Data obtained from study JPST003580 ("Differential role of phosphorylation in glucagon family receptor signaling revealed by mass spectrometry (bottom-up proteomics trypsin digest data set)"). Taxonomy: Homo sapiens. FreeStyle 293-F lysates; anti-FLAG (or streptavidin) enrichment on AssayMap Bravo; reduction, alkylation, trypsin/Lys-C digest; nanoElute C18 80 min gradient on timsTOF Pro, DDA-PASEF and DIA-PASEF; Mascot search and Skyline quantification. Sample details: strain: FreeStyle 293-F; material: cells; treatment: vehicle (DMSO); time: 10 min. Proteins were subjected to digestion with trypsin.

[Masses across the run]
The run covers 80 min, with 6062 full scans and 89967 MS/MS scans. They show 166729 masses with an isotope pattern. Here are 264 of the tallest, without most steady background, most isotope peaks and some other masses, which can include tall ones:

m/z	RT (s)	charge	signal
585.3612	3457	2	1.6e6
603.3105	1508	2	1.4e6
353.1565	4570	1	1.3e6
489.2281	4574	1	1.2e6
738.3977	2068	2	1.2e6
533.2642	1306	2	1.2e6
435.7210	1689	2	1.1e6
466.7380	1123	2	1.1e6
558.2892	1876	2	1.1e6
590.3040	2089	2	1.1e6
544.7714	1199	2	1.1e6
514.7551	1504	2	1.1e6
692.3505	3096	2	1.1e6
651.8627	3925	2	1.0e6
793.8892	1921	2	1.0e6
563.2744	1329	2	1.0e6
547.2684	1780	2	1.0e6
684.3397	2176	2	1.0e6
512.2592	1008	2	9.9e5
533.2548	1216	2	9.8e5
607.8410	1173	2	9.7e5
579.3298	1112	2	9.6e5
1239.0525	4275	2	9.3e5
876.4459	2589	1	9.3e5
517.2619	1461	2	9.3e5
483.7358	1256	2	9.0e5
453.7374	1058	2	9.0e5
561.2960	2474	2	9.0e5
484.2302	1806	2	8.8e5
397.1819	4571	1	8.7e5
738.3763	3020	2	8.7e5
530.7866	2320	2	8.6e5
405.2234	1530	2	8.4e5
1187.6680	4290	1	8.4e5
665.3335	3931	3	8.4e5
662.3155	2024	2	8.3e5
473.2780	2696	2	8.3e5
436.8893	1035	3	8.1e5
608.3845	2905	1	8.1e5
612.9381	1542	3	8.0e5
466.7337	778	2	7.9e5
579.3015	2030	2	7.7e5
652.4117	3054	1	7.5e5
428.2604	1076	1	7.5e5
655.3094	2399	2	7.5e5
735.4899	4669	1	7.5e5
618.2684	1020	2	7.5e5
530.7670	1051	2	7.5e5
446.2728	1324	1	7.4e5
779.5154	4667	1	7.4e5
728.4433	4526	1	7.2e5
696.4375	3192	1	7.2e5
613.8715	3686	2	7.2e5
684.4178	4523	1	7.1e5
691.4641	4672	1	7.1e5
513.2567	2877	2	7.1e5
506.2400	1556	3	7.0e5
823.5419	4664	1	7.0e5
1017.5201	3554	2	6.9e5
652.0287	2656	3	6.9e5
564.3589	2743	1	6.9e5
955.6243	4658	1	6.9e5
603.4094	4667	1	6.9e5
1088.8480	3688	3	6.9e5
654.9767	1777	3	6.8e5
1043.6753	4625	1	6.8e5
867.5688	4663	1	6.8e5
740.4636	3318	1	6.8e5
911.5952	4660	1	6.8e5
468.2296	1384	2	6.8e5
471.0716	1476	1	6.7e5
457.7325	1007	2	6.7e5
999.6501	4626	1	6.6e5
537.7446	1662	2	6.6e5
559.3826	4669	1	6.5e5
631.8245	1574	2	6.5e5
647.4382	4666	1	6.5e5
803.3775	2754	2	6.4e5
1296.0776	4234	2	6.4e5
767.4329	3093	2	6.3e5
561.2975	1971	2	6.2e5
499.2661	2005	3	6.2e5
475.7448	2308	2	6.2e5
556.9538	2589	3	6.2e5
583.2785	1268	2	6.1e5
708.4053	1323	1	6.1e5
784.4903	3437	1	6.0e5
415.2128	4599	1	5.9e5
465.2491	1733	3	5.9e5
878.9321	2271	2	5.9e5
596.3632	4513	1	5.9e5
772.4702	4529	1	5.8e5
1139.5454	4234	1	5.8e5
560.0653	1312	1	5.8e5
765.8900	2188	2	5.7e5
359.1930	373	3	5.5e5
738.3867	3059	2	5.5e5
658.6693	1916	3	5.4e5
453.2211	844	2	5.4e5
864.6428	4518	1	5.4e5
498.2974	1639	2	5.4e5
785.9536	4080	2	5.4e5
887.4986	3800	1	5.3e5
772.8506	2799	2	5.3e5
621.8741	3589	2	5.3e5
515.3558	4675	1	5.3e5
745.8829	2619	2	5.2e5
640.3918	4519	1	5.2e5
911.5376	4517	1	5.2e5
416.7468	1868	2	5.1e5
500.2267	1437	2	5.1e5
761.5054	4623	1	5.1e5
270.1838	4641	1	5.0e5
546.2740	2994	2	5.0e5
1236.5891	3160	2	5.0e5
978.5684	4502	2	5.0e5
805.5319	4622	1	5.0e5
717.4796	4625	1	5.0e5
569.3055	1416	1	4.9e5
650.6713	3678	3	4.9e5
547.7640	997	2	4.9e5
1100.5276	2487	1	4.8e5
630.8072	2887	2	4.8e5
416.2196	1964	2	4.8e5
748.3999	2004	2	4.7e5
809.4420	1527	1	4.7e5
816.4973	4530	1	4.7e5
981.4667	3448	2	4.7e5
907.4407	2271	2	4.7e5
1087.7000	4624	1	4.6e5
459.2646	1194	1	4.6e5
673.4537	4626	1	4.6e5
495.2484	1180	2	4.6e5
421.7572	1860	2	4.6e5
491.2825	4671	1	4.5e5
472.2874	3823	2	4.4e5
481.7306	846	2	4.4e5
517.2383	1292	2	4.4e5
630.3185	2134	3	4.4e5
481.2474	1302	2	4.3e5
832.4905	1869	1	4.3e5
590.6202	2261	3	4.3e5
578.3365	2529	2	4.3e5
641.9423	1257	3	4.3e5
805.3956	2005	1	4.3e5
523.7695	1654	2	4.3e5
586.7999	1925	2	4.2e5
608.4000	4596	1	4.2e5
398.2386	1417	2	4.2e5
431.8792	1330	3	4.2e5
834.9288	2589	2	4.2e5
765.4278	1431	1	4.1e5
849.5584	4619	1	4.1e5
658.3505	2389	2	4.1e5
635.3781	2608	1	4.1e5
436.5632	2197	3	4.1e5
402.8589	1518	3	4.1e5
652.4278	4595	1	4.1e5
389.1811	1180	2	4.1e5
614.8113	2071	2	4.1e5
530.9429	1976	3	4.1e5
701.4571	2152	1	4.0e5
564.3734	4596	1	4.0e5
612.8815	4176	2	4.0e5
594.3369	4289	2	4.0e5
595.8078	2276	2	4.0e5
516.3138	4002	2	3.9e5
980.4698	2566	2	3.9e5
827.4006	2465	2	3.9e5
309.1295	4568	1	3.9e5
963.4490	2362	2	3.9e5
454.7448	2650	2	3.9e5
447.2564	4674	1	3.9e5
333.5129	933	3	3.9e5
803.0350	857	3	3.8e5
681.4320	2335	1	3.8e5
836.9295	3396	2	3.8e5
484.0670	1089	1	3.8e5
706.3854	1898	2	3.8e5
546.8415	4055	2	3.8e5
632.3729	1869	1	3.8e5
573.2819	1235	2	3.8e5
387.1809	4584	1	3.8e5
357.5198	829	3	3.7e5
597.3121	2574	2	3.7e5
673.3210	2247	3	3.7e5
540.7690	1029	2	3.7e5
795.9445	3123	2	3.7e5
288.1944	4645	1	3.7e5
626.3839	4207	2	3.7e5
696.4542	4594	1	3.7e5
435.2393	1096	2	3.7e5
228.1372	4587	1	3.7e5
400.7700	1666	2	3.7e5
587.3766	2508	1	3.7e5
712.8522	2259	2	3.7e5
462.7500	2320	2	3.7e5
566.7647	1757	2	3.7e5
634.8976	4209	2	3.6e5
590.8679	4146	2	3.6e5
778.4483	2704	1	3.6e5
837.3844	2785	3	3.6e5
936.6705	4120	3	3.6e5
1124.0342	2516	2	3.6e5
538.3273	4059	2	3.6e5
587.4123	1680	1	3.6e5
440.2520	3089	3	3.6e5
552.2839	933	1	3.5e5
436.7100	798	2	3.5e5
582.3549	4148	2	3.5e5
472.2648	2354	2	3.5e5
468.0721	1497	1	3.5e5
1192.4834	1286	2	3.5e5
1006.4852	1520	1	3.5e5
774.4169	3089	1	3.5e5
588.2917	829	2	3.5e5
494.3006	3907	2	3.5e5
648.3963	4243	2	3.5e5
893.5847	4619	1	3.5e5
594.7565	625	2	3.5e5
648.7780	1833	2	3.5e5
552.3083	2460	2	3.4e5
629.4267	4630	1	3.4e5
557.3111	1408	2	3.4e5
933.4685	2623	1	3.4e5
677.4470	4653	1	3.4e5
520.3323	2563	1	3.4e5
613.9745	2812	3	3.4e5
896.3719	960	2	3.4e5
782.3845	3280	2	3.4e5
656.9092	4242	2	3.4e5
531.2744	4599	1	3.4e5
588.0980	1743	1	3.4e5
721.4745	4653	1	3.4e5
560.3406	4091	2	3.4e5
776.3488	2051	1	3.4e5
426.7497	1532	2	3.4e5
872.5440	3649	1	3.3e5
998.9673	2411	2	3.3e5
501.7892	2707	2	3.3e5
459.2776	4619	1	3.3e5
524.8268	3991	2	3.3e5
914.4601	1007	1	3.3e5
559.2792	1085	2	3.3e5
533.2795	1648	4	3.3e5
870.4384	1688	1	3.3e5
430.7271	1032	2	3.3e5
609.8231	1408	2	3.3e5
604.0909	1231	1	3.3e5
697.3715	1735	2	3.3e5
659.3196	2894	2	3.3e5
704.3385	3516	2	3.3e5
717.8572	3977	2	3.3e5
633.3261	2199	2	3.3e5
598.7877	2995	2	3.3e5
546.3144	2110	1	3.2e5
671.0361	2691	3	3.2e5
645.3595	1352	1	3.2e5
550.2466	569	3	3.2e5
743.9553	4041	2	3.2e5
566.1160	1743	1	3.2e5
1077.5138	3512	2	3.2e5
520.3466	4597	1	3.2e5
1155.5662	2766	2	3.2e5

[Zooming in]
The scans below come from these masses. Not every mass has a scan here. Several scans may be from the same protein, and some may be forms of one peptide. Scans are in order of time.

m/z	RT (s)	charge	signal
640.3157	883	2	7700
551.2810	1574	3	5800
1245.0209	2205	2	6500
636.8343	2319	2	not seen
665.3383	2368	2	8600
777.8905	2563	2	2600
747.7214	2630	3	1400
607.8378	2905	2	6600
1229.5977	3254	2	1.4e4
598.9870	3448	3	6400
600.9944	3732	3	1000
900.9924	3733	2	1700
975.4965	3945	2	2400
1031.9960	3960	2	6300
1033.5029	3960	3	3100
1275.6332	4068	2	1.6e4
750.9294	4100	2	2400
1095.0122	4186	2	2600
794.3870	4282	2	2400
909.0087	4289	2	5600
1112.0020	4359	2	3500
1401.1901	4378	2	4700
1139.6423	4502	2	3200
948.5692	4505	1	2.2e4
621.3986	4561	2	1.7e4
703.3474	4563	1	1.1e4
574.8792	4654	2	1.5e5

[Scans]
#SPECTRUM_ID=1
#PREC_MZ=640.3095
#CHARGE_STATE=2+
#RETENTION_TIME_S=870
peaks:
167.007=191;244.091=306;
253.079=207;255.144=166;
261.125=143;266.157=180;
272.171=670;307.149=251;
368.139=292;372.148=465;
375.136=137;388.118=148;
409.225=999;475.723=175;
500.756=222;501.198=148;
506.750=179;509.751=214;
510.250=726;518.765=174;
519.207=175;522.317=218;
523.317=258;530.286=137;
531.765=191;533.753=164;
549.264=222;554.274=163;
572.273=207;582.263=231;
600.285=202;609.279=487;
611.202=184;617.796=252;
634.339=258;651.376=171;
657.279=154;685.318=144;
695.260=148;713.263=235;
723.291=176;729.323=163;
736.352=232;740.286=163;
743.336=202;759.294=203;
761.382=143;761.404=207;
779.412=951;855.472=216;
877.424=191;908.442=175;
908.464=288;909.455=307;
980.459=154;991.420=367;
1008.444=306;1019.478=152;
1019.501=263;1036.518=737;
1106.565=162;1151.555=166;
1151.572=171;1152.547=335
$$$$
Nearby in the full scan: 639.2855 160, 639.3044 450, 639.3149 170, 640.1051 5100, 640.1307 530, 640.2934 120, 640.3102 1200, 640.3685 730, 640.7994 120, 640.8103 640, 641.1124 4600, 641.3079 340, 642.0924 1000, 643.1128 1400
Proposed sequence: [+57.0215]-ADQEEQIHPR
Estimated confidence: fairly confident, 90%
Next best: none close
From: LIM domain and actin-binding protein 1 (LIMA1, Q9UHB6)
Marked peaks:
272.17 y2
409.23 y3
522.32 y4
779.41 y6
908.46 y7
1036.52 y8
518.77 y8^2
1151.56 y9
244.09 b2
372.15 b3
501.20 b4
1008.44 b8
255.14 y2-NH3
761.40 y6-H2O
1019.50 y8-NH3
509.75 y8-H2O^2
510.25 y8-NH3^2
740.29 b6-H2O
991.42 b8-NH3

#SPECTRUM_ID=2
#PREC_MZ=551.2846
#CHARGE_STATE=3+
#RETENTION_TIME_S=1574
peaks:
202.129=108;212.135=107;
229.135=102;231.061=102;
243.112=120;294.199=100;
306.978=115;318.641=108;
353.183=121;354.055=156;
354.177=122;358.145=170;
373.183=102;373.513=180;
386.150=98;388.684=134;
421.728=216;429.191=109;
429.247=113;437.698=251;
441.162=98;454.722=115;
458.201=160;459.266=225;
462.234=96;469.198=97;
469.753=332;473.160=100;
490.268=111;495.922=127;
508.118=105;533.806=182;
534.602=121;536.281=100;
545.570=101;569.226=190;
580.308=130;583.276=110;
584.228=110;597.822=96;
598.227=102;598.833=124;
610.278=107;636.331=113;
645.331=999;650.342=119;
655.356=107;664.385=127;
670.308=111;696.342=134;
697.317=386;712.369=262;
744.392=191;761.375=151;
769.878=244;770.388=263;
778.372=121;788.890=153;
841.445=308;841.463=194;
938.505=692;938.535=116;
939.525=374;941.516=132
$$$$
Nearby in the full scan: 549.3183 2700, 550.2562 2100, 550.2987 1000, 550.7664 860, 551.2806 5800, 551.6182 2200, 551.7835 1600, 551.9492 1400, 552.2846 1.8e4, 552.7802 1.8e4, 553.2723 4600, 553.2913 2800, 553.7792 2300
Proposed sequence: LDDNQKPPVGEGLNR
Estimated confidence: confident, 99%
Next best: none close
From: Nuclear pore complex protein Nup98-Nup96 (NUP98, P52948)
Marked peaks:
459.27 y4
645.33 y6
744.39 y7
841.45 y8
938.51 y9
469.75 y9^2
533.81 y10^2
597.82 y11^2
712.37 y13^2
769.88 y14^2
454.72 b8^2
761.38 y14-NH3^2
441.16 b4-NH3
569.23 b5-NH3
696.34 b6-H2O
697.32 b6-NH3
231.06 int DD
473.16 int DDNQ

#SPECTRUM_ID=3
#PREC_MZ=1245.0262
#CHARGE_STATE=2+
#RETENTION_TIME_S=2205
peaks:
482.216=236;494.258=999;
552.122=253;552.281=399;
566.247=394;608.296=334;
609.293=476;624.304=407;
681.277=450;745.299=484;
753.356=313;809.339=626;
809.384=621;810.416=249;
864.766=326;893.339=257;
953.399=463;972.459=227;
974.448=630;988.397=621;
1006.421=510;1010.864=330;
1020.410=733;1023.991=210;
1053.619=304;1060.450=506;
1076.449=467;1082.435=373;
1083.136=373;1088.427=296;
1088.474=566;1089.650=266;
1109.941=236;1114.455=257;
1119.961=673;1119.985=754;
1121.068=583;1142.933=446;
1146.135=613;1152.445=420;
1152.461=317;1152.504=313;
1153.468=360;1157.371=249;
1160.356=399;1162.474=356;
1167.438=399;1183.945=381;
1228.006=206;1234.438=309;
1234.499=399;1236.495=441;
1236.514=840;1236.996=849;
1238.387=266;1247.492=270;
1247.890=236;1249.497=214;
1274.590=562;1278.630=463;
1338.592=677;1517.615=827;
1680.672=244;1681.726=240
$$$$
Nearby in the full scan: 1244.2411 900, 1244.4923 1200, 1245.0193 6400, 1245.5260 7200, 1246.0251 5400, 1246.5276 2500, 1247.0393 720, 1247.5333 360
Proposed sequence: SYSIDDQSQQSYDYGGSGGPYSK
Estimated confidence: fairly confident, 90%
Next best: none close
From: Protein YIPF5 (YIPF5, Q969M3)
Marked peaks:
494.26 y4
608.30 y6
809.38 y9
972.46 y10
1076.45 y20^2
1119.99 y21^2
566.25 b5
681.28 b6
809.34 b7
1152.46 b10
1517.62 b13
1680.67 b14
953.40 y18-H2O^2
1006.42 b9-H2O
1236.51 prec-NH3^2
1153.47 b10 iso1

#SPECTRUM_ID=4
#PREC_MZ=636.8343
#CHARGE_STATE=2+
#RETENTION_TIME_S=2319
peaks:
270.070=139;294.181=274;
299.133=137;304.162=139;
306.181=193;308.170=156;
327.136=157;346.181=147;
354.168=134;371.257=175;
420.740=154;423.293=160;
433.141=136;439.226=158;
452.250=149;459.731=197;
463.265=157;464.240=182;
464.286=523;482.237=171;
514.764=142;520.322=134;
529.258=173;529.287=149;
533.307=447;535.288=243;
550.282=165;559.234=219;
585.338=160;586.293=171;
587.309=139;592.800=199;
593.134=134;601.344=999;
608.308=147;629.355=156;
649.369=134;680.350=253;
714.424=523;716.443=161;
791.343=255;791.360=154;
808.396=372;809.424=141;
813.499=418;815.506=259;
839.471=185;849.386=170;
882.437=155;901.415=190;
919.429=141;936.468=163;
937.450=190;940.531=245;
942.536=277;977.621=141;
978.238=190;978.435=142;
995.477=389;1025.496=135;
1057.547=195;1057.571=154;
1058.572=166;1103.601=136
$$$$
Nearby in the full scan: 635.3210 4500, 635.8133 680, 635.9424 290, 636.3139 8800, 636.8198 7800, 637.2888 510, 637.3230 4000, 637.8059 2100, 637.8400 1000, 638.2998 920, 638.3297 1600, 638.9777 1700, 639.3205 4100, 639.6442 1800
Proposed sequence: TNDEVIHGIFK
Estimated confidence: confident, 99%
Next best: none close
From: Transportin-3 (TNPO3, Q9Y5L0)
Marked peaks:
294.18 y2
464.29 y4
601.34 y5
714.42 y6
813.50 y7
942.54 y8
1057.57 y9
529.29 y9^2
559.23 b5
463.27 y8-NH3^2
791.36 b7-H2O
308.17 int IHG
1058.57 y9 iso1

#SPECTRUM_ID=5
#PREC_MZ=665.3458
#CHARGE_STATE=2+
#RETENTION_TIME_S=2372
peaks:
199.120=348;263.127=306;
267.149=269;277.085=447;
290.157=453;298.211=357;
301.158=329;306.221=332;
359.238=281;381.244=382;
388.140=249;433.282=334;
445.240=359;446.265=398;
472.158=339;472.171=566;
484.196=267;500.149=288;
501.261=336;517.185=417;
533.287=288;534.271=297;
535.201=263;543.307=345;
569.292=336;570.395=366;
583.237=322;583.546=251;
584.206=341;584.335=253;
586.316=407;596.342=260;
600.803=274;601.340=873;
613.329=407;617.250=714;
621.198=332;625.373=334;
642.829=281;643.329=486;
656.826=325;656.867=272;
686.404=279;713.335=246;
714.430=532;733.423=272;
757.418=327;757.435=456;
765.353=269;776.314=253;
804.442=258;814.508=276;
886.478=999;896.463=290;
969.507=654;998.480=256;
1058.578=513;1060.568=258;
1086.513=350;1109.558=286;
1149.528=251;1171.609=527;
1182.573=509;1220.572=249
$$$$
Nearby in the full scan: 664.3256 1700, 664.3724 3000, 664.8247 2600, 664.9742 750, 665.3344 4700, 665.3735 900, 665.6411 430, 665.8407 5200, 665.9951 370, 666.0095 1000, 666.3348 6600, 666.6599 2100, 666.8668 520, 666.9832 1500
Proposed sequence: [+57.0215]-TNDEVIHGIFK
Estimated confidence: tentative, 40%
Next best: none close
From: Transportin-3 (TNPO3, Q9Y5L0), if the peptide is right
Marked peaks:
601.34 y5
714.43 y6
1171.61 y10
586.32 y10^2
388.14 b3
517.19 b4
656.83 prec-NH3^2

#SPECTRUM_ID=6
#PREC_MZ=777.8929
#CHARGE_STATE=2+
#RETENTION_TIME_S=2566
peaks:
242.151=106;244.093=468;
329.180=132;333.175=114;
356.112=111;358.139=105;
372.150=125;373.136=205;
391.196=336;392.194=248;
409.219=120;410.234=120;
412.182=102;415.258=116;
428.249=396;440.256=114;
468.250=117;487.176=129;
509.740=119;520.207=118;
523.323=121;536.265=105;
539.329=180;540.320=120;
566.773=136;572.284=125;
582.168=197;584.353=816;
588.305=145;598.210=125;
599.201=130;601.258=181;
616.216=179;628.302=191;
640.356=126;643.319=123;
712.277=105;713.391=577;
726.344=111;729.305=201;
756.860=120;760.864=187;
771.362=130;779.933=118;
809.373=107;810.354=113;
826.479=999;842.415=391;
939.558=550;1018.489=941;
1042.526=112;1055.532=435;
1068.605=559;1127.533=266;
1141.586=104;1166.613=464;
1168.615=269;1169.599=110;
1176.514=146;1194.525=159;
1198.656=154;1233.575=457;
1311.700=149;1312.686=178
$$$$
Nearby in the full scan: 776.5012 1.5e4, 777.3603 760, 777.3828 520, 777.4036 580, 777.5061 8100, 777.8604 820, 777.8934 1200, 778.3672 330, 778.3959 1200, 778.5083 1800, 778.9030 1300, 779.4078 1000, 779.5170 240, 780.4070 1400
Proposed sequence: NENEEILERPAQL
Estimated confidence: confident, 99%
Next best: none close
From: LIM domain and actin-binding protein 1 (LIMA1, Q9UHB6)
Marked peaks:
428.25 y4
584.35 y5
713.39 y6
826.48 y7
939.56 y8
1068.61 y9
1311.70 y11
244.09 b2
358.14 b3
487.18 b4
616.22 b5
729.31 b6
1127.53 b9
242.15 y2-H2O
598.21 b5-H2O
599.20 b5-NH3
712.28 b6-NH3
373.14 int ENE

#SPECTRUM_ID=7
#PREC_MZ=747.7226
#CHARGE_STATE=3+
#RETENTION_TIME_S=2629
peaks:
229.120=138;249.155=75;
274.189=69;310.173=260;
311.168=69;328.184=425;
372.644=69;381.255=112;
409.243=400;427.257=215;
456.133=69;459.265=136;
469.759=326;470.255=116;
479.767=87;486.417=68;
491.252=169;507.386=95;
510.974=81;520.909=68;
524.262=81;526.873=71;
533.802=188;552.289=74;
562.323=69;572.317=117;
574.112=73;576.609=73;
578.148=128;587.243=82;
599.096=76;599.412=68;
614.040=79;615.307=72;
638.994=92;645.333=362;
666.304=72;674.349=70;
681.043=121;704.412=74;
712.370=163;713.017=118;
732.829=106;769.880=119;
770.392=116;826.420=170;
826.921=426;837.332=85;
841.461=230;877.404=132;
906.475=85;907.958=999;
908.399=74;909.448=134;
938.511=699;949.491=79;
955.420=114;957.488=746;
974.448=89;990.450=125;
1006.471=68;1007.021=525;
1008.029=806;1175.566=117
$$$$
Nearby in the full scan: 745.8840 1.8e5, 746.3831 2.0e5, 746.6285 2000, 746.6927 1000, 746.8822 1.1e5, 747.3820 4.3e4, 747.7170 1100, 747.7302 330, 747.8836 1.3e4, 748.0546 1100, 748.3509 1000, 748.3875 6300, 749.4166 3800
Compared with scan 2, the neutral mass is about 589.31 Da heavier. Shared peaks include scan 2's y4, y6, y8, y9, y9^2, y10^2, y13^2 and y14^2.
Proposed sequence: EVVVYLDDNQKPPVGEGLNR
Estimated confidence: confident, 99%
Next best: none close
From: Nuclear pore complex protein Nup98-Nup96 (NUP98, P52948)
Marked peaks:
459.27 y4
645.33 y6
841.46 y8
938.51 y9
469.76 y9^2
533.80 y10^2
712.37 y13^2
769.88 y14^2
826.42 y15^2
907.96 y16^2
957.49 y17^2
1007.02 y18^2
229.12 b2
328.18 b3
427.26 b4
1175.57 b10
310.17 b3-H2O
409.24 b4-H2O
572.32 b5-H2O
491.25 int VYLD

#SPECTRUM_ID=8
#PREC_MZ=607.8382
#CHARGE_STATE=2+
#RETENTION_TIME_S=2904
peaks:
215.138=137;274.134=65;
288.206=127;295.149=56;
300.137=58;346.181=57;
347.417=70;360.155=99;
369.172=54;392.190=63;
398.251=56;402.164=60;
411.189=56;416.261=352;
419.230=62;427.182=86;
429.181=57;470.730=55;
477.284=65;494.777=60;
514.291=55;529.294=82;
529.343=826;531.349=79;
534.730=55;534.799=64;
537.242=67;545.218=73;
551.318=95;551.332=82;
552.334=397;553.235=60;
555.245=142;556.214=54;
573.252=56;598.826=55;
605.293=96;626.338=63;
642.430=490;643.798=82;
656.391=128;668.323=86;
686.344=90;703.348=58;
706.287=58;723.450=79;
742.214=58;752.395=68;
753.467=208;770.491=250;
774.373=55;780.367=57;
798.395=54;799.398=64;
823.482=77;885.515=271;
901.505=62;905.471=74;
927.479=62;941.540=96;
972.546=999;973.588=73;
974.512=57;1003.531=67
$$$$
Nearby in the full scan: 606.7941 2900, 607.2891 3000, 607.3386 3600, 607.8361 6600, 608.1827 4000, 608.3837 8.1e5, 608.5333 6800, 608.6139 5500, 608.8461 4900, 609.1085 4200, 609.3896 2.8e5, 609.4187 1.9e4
Proposed sequence: EISDQLLQIR
Estimated confidence: confident, 99%
Next best: none close
From: Transportin-3 (TNPO3, Q9Y5L0)
Marked peaks:
288.21 y2
416.26 y3
529.34 y4
642.43 y5
770.49 y6
885.52 y7
972.55 y8
573.25 b5
686.34 b6
927.48 b8
398.25 y3-H2O
753.47 y6-NH3
534.80 y9-NH3^2
427.18 b4-H2O
555.25 b5-H2O
668.32 b6-H2O
215.14 a2

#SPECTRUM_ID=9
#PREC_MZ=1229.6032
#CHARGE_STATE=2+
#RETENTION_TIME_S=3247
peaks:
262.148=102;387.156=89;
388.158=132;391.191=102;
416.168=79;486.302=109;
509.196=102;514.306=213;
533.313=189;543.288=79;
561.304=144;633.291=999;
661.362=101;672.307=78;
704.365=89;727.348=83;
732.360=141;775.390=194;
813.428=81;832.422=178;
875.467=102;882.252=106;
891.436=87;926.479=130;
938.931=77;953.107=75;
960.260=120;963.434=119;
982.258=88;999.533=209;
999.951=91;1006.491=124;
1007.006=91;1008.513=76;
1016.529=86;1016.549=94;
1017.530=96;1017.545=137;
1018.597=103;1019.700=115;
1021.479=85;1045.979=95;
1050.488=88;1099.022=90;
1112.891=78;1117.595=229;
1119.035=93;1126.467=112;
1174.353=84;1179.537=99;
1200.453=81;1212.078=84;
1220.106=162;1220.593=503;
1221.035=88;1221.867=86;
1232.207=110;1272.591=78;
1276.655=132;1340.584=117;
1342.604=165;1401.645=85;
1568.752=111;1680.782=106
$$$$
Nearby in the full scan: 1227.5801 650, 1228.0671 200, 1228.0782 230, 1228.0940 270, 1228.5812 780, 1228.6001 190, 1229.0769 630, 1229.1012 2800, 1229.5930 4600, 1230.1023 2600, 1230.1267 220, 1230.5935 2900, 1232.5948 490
Proposed sequence: no confident match

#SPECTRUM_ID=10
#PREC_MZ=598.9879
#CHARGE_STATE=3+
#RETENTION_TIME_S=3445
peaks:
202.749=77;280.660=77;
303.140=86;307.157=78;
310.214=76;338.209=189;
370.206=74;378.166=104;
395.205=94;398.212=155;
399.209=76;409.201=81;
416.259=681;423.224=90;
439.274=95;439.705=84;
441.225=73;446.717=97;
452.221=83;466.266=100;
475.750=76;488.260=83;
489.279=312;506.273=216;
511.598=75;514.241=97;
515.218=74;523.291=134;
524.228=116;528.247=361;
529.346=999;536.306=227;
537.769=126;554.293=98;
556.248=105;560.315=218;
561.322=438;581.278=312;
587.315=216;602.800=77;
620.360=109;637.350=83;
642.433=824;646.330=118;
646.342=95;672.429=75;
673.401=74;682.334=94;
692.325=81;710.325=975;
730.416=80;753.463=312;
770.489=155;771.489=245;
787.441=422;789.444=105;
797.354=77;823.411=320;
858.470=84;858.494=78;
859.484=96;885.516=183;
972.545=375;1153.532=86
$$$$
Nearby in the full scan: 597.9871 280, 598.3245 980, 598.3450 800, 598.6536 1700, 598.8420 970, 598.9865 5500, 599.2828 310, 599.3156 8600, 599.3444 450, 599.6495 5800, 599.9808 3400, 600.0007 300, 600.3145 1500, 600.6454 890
Relative to scan 8, this peptide measures about 580.28 Da heavier. Recurring here: that scan's y3, y4, y5, y6, y7 and y8. Moved by the same mass: scan 8's b5 to 1153.53 (b10 here).
Proposed sequence: SVHAWEISDQLLQIR
Estimated confidence: confident, 99%
Next best: none close
From: Transportin-3 (TNPO3, Q9Y5L0)
Marked peaks:
416.26 y3
529.35 y4
642.43 y5
770.49 y6
885.52 y7
972.55 y8
395.21 b4
581.28 b5
710.33 b6
823.41 b7
1153.53 b10
753.46 y6-NH3
692.33 b6-H2O
446.72 b8-H2O^2
682.33 a6
524.23 int HAWE

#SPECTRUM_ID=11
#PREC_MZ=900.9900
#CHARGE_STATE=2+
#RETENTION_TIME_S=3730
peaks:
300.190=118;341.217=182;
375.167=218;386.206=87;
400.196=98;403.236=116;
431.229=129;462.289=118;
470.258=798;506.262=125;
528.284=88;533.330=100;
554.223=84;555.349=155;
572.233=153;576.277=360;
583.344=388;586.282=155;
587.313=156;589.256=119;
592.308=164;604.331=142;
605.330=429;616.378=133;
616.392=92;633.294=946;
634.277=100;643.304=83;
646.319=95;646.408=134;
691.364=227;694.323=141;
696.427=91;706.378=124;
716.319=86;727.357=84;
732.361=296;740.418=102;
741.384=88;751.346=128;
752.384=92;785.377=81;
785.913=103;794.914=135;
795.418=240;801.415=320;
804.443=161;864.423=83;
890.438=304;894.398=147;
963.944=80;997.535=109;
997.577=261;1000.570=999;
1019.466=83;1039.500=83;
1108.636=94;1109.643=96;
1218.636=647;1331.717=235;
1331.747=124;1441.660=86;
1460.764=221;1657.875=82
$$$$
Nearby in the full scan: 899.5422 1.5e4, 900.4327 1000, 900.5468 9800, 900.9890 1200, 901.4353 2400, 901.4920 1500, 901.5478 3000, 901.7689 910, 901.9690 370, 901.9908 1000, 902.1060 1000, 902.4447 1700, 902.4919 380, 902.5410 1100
Proposed sequence: VIQEIW[+31.9898]PVLSETLNK
Estimated confidence: fairly confident, 90%
Next best: none close
From: Transportin-3 (TNPO3, Q9Y5L0)
Marked peaks:
604.33 y5
691.36 y6
804.44 y7
1000.57 y9
1218.64 y10
1331.72 y11
1460.76 y12
794.91 y13^2
341.22 b3
470.26 b4
583.34 b5
801.42 b6
997.54 b8
785.91 y13-H2O^2
555.35 a5
300.19 int VLS
528.28 int IW[+31.9898]PV
795.42 y13^2 iso1

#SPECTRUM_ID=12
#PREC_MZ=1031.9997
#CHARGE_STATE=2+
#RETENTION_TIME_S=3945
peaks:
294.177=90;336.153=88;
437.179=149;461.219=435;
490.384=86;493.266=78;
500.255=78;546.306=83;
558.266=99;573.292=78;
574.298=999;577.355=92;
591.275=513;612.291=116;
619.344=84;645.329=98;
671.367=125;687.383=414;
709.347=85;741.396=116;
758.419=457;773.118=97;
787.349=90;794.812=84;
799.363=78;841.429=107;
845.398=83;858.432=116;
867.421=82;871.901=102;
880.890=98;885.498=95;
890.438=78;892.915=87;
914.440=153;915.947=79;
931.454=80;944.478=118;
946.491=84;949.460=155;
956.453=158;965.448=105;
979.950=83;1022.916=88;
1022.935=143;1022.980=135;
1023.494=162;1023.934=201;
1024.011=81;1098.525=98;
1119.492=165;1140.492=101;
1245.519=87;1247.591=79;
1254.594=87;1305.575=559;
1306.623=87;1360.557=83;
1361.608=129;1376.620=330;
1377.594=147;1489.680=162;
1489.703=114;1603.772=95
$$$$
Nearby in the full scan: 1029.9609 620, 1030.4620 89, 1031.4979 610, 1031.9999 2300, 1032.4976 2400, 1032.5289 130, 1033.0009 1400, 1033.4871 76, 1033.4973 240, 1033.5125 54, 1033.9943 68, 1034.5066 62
Proposed sequence: GFQQILAGEYDHLPEQAF
Estimated confidence: confident, 99%
Next best: none close
From: ATP synthase F(1) complex subunit beta, mitochondrial (ATP5F1B, P06576)
Marked peaks:
591.28 y5
841.43 y7
956.45 y8
1119.49 y9
1305.58 y11
1376.62 y12
1489.70 y13
461.22 b4
574.30 b5
687.38 b6
758.42 b7
944.48 b9
949.46 b17^2
741.40 b7-NH3
546.31 a5
1022.98 prec-H2O^2
1023.49 prec-NH3^2

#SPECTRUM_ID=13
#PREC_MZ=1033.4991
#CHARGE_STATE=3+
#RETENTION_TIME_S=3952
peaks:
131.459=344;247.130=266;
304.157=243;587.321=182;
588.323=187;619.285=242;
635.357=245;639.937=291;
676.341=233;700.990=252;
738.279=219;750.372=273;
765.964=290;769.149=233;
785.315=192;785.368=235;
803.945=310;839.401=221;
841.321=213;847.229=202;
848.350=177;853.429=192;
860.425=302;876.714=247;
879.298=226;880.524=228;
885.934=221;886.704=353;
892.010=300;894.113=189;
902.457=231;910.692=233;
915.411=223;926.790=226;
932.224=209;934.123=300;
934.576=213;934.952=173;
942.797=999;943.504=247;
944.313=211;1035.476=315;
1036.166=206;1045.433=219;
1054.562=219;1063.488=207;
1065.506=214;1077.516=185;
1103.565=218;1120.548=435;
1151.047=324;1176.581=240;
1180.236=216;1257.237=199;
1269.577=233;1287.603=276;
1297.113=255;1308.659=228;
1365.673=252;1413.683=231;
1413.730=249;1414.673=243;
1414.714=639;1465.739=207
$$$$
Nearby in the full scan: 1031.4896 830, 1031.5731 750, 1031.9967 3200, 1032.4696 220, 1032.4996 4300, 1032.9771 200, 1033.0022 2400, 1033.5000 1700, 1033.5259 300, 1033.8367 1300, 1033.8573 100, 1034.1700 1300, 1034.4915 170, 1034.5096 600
Proposed sequence: C[+57.0215]IPTFQLLEQQNGLQNHPDTVDDLFR
Estimated confidence: tentative, 60%
Next best: none close
From: Transportin-3 (TNPO3, Q9Y5L0), if the peptide is right
Marked peaks:
1077.52 y9
785.37 y13^2
934.95 y16^2
1063.49 y18^2
1176.58 y20^2
619.29 b5
860.43 b7

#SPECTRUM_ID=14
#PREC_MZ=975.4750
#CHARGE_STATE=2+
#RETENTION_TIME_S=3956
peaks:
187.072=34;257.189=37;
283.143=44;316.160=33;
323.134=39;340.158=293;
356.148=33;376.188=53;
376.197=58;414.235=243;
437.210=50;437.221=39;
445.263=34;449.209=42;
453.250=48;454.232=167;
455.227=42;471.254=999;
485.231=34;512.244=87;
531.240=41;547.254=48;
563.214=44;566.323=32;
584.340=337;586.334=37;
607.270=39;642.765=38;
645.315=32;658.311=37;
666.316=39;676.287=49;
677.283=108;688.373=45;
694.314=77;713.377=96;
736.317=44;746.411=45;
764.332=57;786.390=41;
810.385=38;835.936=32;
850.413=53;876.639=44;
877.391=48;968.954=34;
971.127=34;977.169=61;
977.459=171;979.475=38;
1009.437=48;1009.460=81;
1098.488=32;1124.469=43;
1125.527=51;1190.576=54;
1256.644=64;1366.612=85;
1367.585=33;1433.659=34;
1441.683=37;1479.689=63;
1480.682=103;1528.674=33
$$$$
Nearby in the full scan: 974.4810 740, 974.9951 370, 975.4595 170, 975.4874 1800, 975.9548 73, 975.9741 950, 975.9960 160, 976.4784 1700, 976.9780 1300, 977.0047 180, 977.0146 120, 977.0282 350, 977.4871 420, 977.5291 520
Proposed sequence: ISENSYSLDDLEIGPGQL
Estimated confidence: fairly confident, 90%
Next best: none close
From: LIM domain and actin-binding protein 1 (LIMA1, Q9UHB6)
Marked peaks:
414.24 y4
471.25 y5
584.34 y6
713.38 y7
1256.64 y12
531.24 b5
694.31 b6
1009.44 b9
1124.47 b10
1366.61 b12
1479.69 b13
454.23 y5-NH3
676.29 b6-H2O
677.28 b6-NH3
877.39 b8-NH3
283.14 int PGQ
1480.68 b13 iso1

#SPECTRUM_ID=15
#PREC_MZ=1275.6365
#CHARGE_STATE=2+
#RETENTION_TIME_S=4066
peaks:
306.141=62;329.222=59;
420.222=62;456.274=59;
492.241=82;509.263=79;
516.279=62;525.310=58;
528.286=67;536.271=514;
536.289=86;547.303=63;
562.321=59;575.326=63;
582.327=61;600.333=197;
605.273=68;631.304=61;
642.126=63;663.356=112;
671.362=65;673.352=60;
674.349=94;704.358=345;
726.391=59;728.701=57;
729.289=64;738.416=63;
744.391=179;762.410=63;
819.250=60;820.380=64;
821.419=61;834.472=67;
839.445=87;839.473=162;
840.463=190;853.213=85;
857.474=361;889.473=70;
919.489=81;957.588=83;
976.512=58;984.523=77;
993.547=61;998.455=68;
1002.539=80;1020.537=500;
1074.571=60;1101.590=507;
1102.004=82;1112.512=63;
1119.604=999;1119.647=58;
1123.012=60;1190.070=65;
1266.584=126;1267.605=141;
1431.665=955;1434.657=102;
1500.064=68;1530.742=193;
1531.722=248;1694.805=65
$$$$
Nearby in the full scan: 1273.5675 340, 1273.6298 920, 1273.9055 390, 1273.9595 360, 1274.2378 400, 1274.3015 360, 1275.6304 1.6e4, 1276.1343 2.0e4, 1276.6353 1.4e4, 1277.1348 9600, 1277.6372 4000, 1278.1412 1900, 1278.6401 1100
Proposed sequence: GSITSVQAIYVPADDLTDPAPATTF
Estimated confidence: fairly confident, 90%
Next best: none close
From: ATP synthase F(1) complex subunit beta, mitochondrial (ATP5F1B, P06576)
Marked peaks:
536.27 y5
704.36 y7
1431.67 y14
1530.74 y15
673.35 b7
744.39 b8
857.47 b9
1020.54 b10
1119.60 b11
1101.59 b11-H2O

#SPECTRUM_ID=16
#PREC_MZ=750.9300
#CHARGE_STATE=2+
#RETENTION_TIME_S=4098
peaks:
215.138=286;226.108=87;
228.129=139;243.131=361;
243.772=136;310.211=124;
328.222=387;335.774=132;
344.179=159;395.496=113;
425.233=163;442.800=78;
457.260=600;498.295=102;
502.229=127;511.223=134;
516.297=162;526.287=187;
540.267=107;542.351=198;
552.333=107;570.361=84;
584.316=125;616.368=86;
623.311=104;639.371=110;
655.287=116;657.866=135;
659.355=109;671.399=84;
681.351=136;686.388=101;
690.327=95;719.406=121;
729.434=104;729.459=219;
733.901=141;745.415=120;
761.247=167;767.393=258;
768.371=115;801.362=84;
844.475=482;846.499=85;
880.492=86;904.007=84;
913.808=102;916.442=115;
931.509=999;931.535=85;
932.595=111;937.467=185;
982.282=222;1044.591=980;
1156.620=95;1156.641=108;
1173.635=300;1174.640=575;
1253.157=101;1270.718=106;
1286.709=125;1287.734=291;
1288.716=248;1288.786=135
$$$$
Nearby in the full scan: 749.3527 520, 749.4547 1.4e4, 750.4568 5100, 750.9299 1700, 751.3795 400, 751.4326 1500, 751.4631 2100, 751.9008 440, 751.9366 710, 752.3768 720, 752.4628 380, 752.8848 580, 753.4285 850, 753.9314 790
Proposed sequence: TLLEISDLNELLK
Estimated confidence: confident, 99%
Next best: none close
From: Large ribosomal subunit protein bL12m (MRPL12, P52815)
Marked peaks:
616.37 y5
844.48 y7
931.51 y8
1044.59 y9
1173.64 y10
1286.71 y11
215.14 b2
328.22 b3
457.26 b4
1156.62 y10-NH3
310.21 b3-H2O
552.33 b5-H2O
639.37 b6-H2O
243.13 int LE

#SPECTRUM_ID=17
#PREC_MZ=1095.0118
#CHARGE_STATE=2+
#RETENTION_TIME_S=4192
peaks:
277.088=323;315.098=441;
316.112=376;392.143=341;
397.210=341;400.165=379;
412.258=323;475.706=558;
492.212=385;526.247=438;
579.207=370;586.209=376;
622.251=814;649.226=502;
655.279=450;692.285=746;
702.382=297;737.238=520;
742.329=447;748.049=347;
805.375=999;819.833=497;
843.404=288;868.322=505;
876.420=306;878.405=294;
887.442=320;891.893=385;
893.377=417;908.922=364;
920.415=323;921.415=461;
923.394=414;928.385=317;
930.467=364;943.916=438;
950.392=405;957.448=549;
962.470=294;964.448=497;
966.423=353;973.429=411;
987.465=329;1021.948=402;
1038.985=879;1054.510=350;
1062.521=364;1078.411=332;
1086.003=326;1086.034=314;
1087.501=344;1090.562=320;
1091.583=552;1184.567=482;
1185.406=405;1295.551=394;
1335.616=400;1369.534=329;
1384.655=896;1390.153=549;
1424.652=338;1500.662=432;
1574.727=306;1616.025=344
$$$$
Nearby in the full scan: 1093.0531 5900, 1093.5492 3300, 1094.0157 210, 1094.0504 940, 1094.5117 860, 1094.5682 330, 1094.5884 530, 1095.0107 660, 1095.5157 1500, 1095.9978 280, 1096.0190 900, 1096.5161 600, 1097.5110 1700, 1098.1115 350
Proposed sequence: [+57.0215]-TAFDEAIAELDTLSEESYK
Estimated confidence: doubtful, 35%
Next best: none close
From: 14-3-3 protein zeta/delta (YWHAZ, P63104), if the peptide is right
Marked peaks:
397.21 y3
742.33 y6
1184.57 y10
1384.66 y12
492.21 b4
692.29 b6
805.38 b7
876.42 b8
1086.00 prec-H2O^2

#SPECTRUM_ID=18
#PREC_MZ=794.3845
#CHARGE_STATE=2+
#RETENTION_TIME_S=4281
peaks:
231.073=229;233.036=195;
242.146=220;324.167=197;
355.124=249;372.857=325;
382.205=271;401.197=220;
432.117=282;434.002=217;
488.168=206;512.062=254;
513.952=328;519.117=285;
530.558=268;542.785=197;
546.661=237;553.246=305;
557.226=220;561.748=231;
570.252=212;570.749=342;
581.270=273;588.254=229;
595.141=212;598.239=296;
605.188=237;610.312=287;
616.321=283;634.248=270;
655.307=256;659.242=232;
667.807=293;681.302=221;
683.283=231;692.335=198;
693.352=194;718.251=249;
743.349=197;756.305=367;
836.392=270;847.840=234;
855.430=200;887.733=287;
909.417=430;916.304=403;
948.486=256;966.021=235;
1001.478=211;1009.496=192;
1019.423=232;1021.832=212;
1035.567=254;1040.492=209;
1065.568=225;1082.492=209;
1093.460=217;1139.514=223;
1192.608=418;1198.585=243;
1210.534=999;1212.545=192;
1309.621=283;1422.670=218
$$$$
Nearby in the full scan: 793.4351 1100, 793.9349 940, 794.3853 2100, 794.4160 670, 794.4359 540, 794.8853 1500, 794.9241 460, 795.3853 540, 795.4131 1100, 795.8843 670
Proposed sequence: EGNPPWEVTEAVLF
Estimated confidence: tentative, 55%
Next best: none close
From: Transportin-3 (TNPO3, Q9Y5L0), if the peptide is right
Marked peaks:
681.30 b6
909.42 b8
1139.51 b10
1210.53 b11
1309.62 b12
1422.67 b13

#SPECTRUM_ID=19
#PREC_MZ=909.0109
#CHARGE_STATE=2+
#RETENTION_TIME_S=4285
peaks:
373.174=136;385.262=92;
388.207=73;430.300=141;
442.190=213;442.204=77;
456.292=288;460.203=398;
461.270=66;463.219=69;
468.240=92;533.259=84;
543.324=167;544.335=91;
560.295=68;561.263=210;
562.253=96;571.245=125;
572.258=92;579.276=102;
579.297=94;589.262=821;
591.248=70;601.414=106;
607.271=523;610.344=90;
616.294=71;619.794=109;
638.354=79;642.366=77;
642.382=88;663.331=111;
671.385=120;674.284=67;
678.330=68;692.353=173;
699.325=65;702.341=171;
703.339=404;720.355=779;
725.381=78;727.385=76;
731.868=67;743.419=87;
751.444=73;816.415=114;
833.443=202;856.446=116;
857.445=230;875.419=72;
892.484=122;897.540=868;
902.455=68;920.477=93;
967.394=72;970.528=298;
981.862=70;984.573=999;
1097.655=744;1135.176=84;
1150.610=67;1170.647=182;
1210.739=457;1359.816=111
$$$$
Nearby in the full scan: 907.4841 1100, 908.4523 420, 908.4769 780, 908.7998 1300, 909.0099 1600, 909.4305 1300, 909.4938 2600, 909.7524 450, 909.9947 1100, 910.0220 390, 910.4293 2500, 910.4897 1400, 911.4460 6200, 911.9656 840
Proposed sequence: [+57.0215]-SLDSFLLSPEAAVGLLK
Estimated confidence: tentative, 40%
Next best: none close
From: Transportin-3 (TNPO3, Q9Y5L0), if the peptide is right
Marked peaks:
430.30 y4
897.54 y9
984.57 y10
1097.66 y11
1210.74 y12
373.17 b3
460.20 b4
607.27 b5
720.36 b6
833.44 b7
920.48 b8
442.19 b4-H2O
589.26 b5-H2O
702.34 b6-H2O
902.46 b8-H2O
579.28 a5
463.22 int LDSF

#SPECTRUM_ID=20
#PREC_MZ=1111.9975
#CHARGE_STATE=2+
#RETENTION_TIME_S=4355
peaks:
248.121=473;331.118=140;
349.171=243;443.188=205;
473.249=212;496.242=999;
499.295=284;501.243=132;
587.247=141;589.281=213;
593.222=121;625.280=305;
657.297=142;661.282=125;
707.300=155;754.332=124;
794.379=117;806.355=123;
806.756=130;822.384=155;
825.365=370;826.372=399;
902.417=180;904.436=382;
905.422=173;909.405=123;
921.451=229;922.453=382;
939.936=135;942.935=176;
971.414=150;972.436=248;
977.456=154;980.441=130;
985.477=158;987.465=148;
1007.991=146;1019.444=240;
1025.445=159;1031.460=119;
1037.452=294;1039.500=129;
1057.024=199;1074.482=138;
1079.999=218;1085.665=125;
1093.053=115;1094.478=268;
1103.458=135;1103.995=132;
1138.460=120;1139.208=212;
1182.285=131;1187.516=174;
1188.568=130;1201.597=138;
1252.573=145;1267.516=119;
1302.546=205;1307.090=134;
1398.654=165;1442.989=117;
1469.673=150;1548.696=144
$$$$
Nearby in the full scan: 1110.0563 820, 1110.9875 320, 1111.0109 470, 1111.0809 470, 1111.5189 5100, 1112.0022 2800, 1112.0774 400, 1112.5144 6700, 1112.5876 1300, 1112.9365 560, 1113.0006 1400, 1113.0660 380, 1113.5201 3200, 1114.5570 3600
Proposed sequence: SLNWSSFVDNTFAEEFTTQ
Estimated confidence: confident, 99%
Next best: none close
From: LIM domain and actin-binding protein 1 (LIMA1, Q9UHB6)
Marked peaks:
248.12 y2
349.17 y3
496.24 y4
625.28 y5
754.33 y6
825.37 y7
972.44 y8
1187.52 y10
1302.55 y11
1548.70 y13
501.24 b4
822.38 b7
921.45 b8
1398.65 b12
1469.67 b13
657.30 b6-H2O
904.44 b8-NH3
1019.44 b9-NH3
473.25 a4

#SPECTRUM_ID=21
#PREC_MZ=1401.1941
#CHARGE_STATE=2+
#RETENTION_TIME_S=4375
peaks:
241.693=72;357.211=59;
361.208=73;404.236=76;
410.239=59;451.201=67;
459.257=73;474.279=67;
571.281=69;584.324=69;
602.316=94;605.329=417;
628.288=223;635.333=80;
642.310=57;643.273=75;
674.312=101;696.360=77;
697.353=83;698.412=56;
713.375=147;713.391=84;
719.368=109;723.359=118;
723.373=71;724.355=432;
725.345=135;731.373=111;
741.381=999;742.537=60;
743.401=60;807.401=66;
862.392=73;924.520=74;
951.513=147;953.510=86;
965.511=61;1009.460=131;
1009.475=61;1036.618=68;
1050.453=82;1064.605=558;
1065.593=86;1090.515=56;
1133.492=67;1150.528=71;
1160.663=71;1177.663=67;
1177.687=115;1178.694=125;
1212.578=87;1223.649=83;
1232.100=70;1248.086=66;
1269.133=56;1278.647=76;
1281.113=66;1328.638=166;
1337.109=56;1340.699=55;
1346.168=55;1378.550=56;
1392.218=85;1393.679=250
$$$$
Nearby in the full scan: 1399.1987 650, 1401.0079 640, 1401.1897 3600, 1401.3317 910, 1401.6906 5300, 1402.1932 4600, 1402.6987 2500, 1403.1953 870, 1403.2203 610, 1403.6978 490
Proposed sequence: VNELDGIPLILDNC[+57.0215]NISDSNPFLTQ
Estimated confidence: fairly confident, 90%
Next best: none close
From: Ataxin-10 (ATXN10, Q9UBB4)
Marked peaks:
361.21 y3
605.33 y5
719.37 y6
571.28 b5
628.29 b6
741.38 b7
951.51 b9
1064.61 b10
1177.69 b11
723.37 b7-H2O
724.36 b7-NH3
1160.66 b11-NH3
459.26 int PFLT
1178.69 b11 iso1

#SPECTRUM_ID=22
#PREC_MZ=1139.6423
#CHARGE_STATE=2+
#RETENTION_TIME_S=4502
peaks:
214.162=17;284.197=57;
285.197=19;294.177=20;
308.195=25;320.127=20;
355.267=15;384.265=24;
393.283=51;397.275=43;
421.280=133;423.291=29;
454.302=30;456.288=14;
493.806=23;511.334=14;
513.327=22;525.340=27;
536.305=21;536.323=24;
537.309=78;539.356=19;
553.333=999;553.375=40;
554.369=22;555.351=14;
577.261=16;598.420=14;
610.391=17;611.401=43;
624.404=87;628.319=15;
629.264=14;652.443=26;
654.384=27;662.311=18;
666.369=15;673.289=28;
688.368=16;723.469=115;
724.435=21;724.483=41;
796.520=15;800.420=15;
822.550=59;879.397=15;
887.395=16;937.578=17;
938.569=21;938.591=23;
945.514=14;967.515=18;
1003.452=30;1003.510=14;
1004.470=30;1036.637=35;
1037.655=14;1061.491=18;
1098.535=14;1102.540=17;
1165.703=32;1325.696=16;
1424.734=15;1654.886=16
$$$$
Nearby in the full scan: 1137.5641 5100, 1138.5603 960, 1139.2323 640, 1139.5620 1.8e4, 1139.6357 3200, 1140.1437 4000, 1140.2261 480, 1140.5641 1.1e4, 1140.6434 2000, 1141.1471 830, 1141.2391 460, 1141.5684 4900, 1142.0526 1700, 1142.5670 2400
Proposed sequence: IVAVIGAVVDVQFDEGLPPILN
Estimated confidence: fairly confident, 90%
Next best: none close
From: ATP synthase F(1) complex subunit beta, mitochondrial (ATP5F1B, P06576)
Marked peaks:
456.29 y4
553.33 y5
967.52 y9
1654.89 y15
284.20 b3
553.38 b6
624.40 b7
723.47 b8
822.55 b9
937.58 b10
1036.64 b11
536.31 y5-NH3
421.28 int LPPI

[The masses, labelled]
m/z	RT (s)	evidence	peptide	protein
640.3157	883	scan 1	[+57.0215]-ADQEEQIHPR	LIMA1
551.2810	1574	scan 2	LDDNQKPPVGEGLNR	NUP98
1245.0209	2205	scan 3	SYSIDDQSQQSYDYGGSGGPYSK	YIPF5
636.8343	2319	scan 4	TNDEVIHGIFK	TNPO3
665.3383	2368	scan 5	[+57.0215]-TNDEVIHGIFK (only a guess)	TNPO3, if the peptide is right
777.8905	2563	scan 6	NENEEILERPAQL	LIMA1
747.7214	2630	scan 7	EVVVYLDDNQKPPVGEGLNR	NUP98
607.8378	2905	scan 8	EISDQLLQIR	TNPO3
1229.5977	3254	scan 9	unlabelled	-
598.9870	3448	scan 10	SVHAWEISDQLLQIR	TNPO3
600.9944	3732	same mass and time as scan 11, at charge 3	VIQEIW[+31.9898]PVLSETLNK	TNPO3
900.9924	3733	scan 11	VIQEIW[+31.9898]PVLSETLNK	TNPO3
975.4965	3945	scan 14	ISENSYSLDDLEIGPGQL	LIMA1
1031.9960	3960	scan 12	GFQQILAGEYDHLPEQAF	ATP5F1B
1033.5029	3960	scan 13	C[+57.0215]IPTFQLLEQQNGLQNHPDTVDDLFR (uncertain)	TNPO3, if the peptide is right
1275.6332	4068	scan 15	GSITSVQAIYVPADDLTDPAPATTF	ATP5F1B
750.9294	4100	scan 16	TLLEISDLNELLK	MRPL12
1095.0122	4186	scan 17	[+57.0215]-TAFDEAIAELDTLSEESYK (only a guess)	YWHAZ, if the peptide is right
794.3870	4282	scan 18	EGNPPWEVTEAVLF (uncertain)	TNPO3, if the peptide is right
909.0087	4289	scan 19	[+57.0215]-SLDSFLLSPEAAVGLLK (only a guess)	TNPO3, if the peptide is right
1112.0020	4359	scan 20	SLNWSSFVDNTFAEEFTTQ	LIMA1
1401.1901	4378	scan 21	VNELDGIPLILDNC[+57.0215]NISDSNPFLTQ	ATXN10
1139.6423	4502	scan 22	IVAVIGAVVDVQFDEGLPPILN	ATP5F1B
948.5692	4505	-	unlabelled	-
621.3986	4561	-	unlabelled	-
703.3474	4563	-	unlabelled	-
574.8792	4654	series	likely a PEG-type polymer or detergent, one of a series 44.026 Da apart in neutral mass	-

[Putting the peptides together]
- Scans 1, 6, 14 and 20: 4 peptides of LIM domain and actin-binding protein 1 (LIMA1, Q9UHB6). These scans cover residues 118-127, 224-241, 469-481 and 704-722 of its 759 residues.
- Scans 2 and 7: 2 peptides of Nuclear pore complex protein Nup98-Nup96 (NUP98, P52948). These scans cover residues 798-817 of its 1817 residues.
- Scans 4, 8, 10 and 11: 4 peptides of Transportin-3 (TNPO3, Q9Y5L0). These scans cover residues 40-54, 356-366 and 637-651 of its 923 residues. Scans 5, 13, 18 and 19 may belong here too.
- Scans 12, 15 and 22: 3 peptides of ATP synthase F(1) complex subunit beta, mitochondrial (ATP5F1B, P06576). These scans cover residues 63-84, 352-376 and 490-507 of its 529 residues.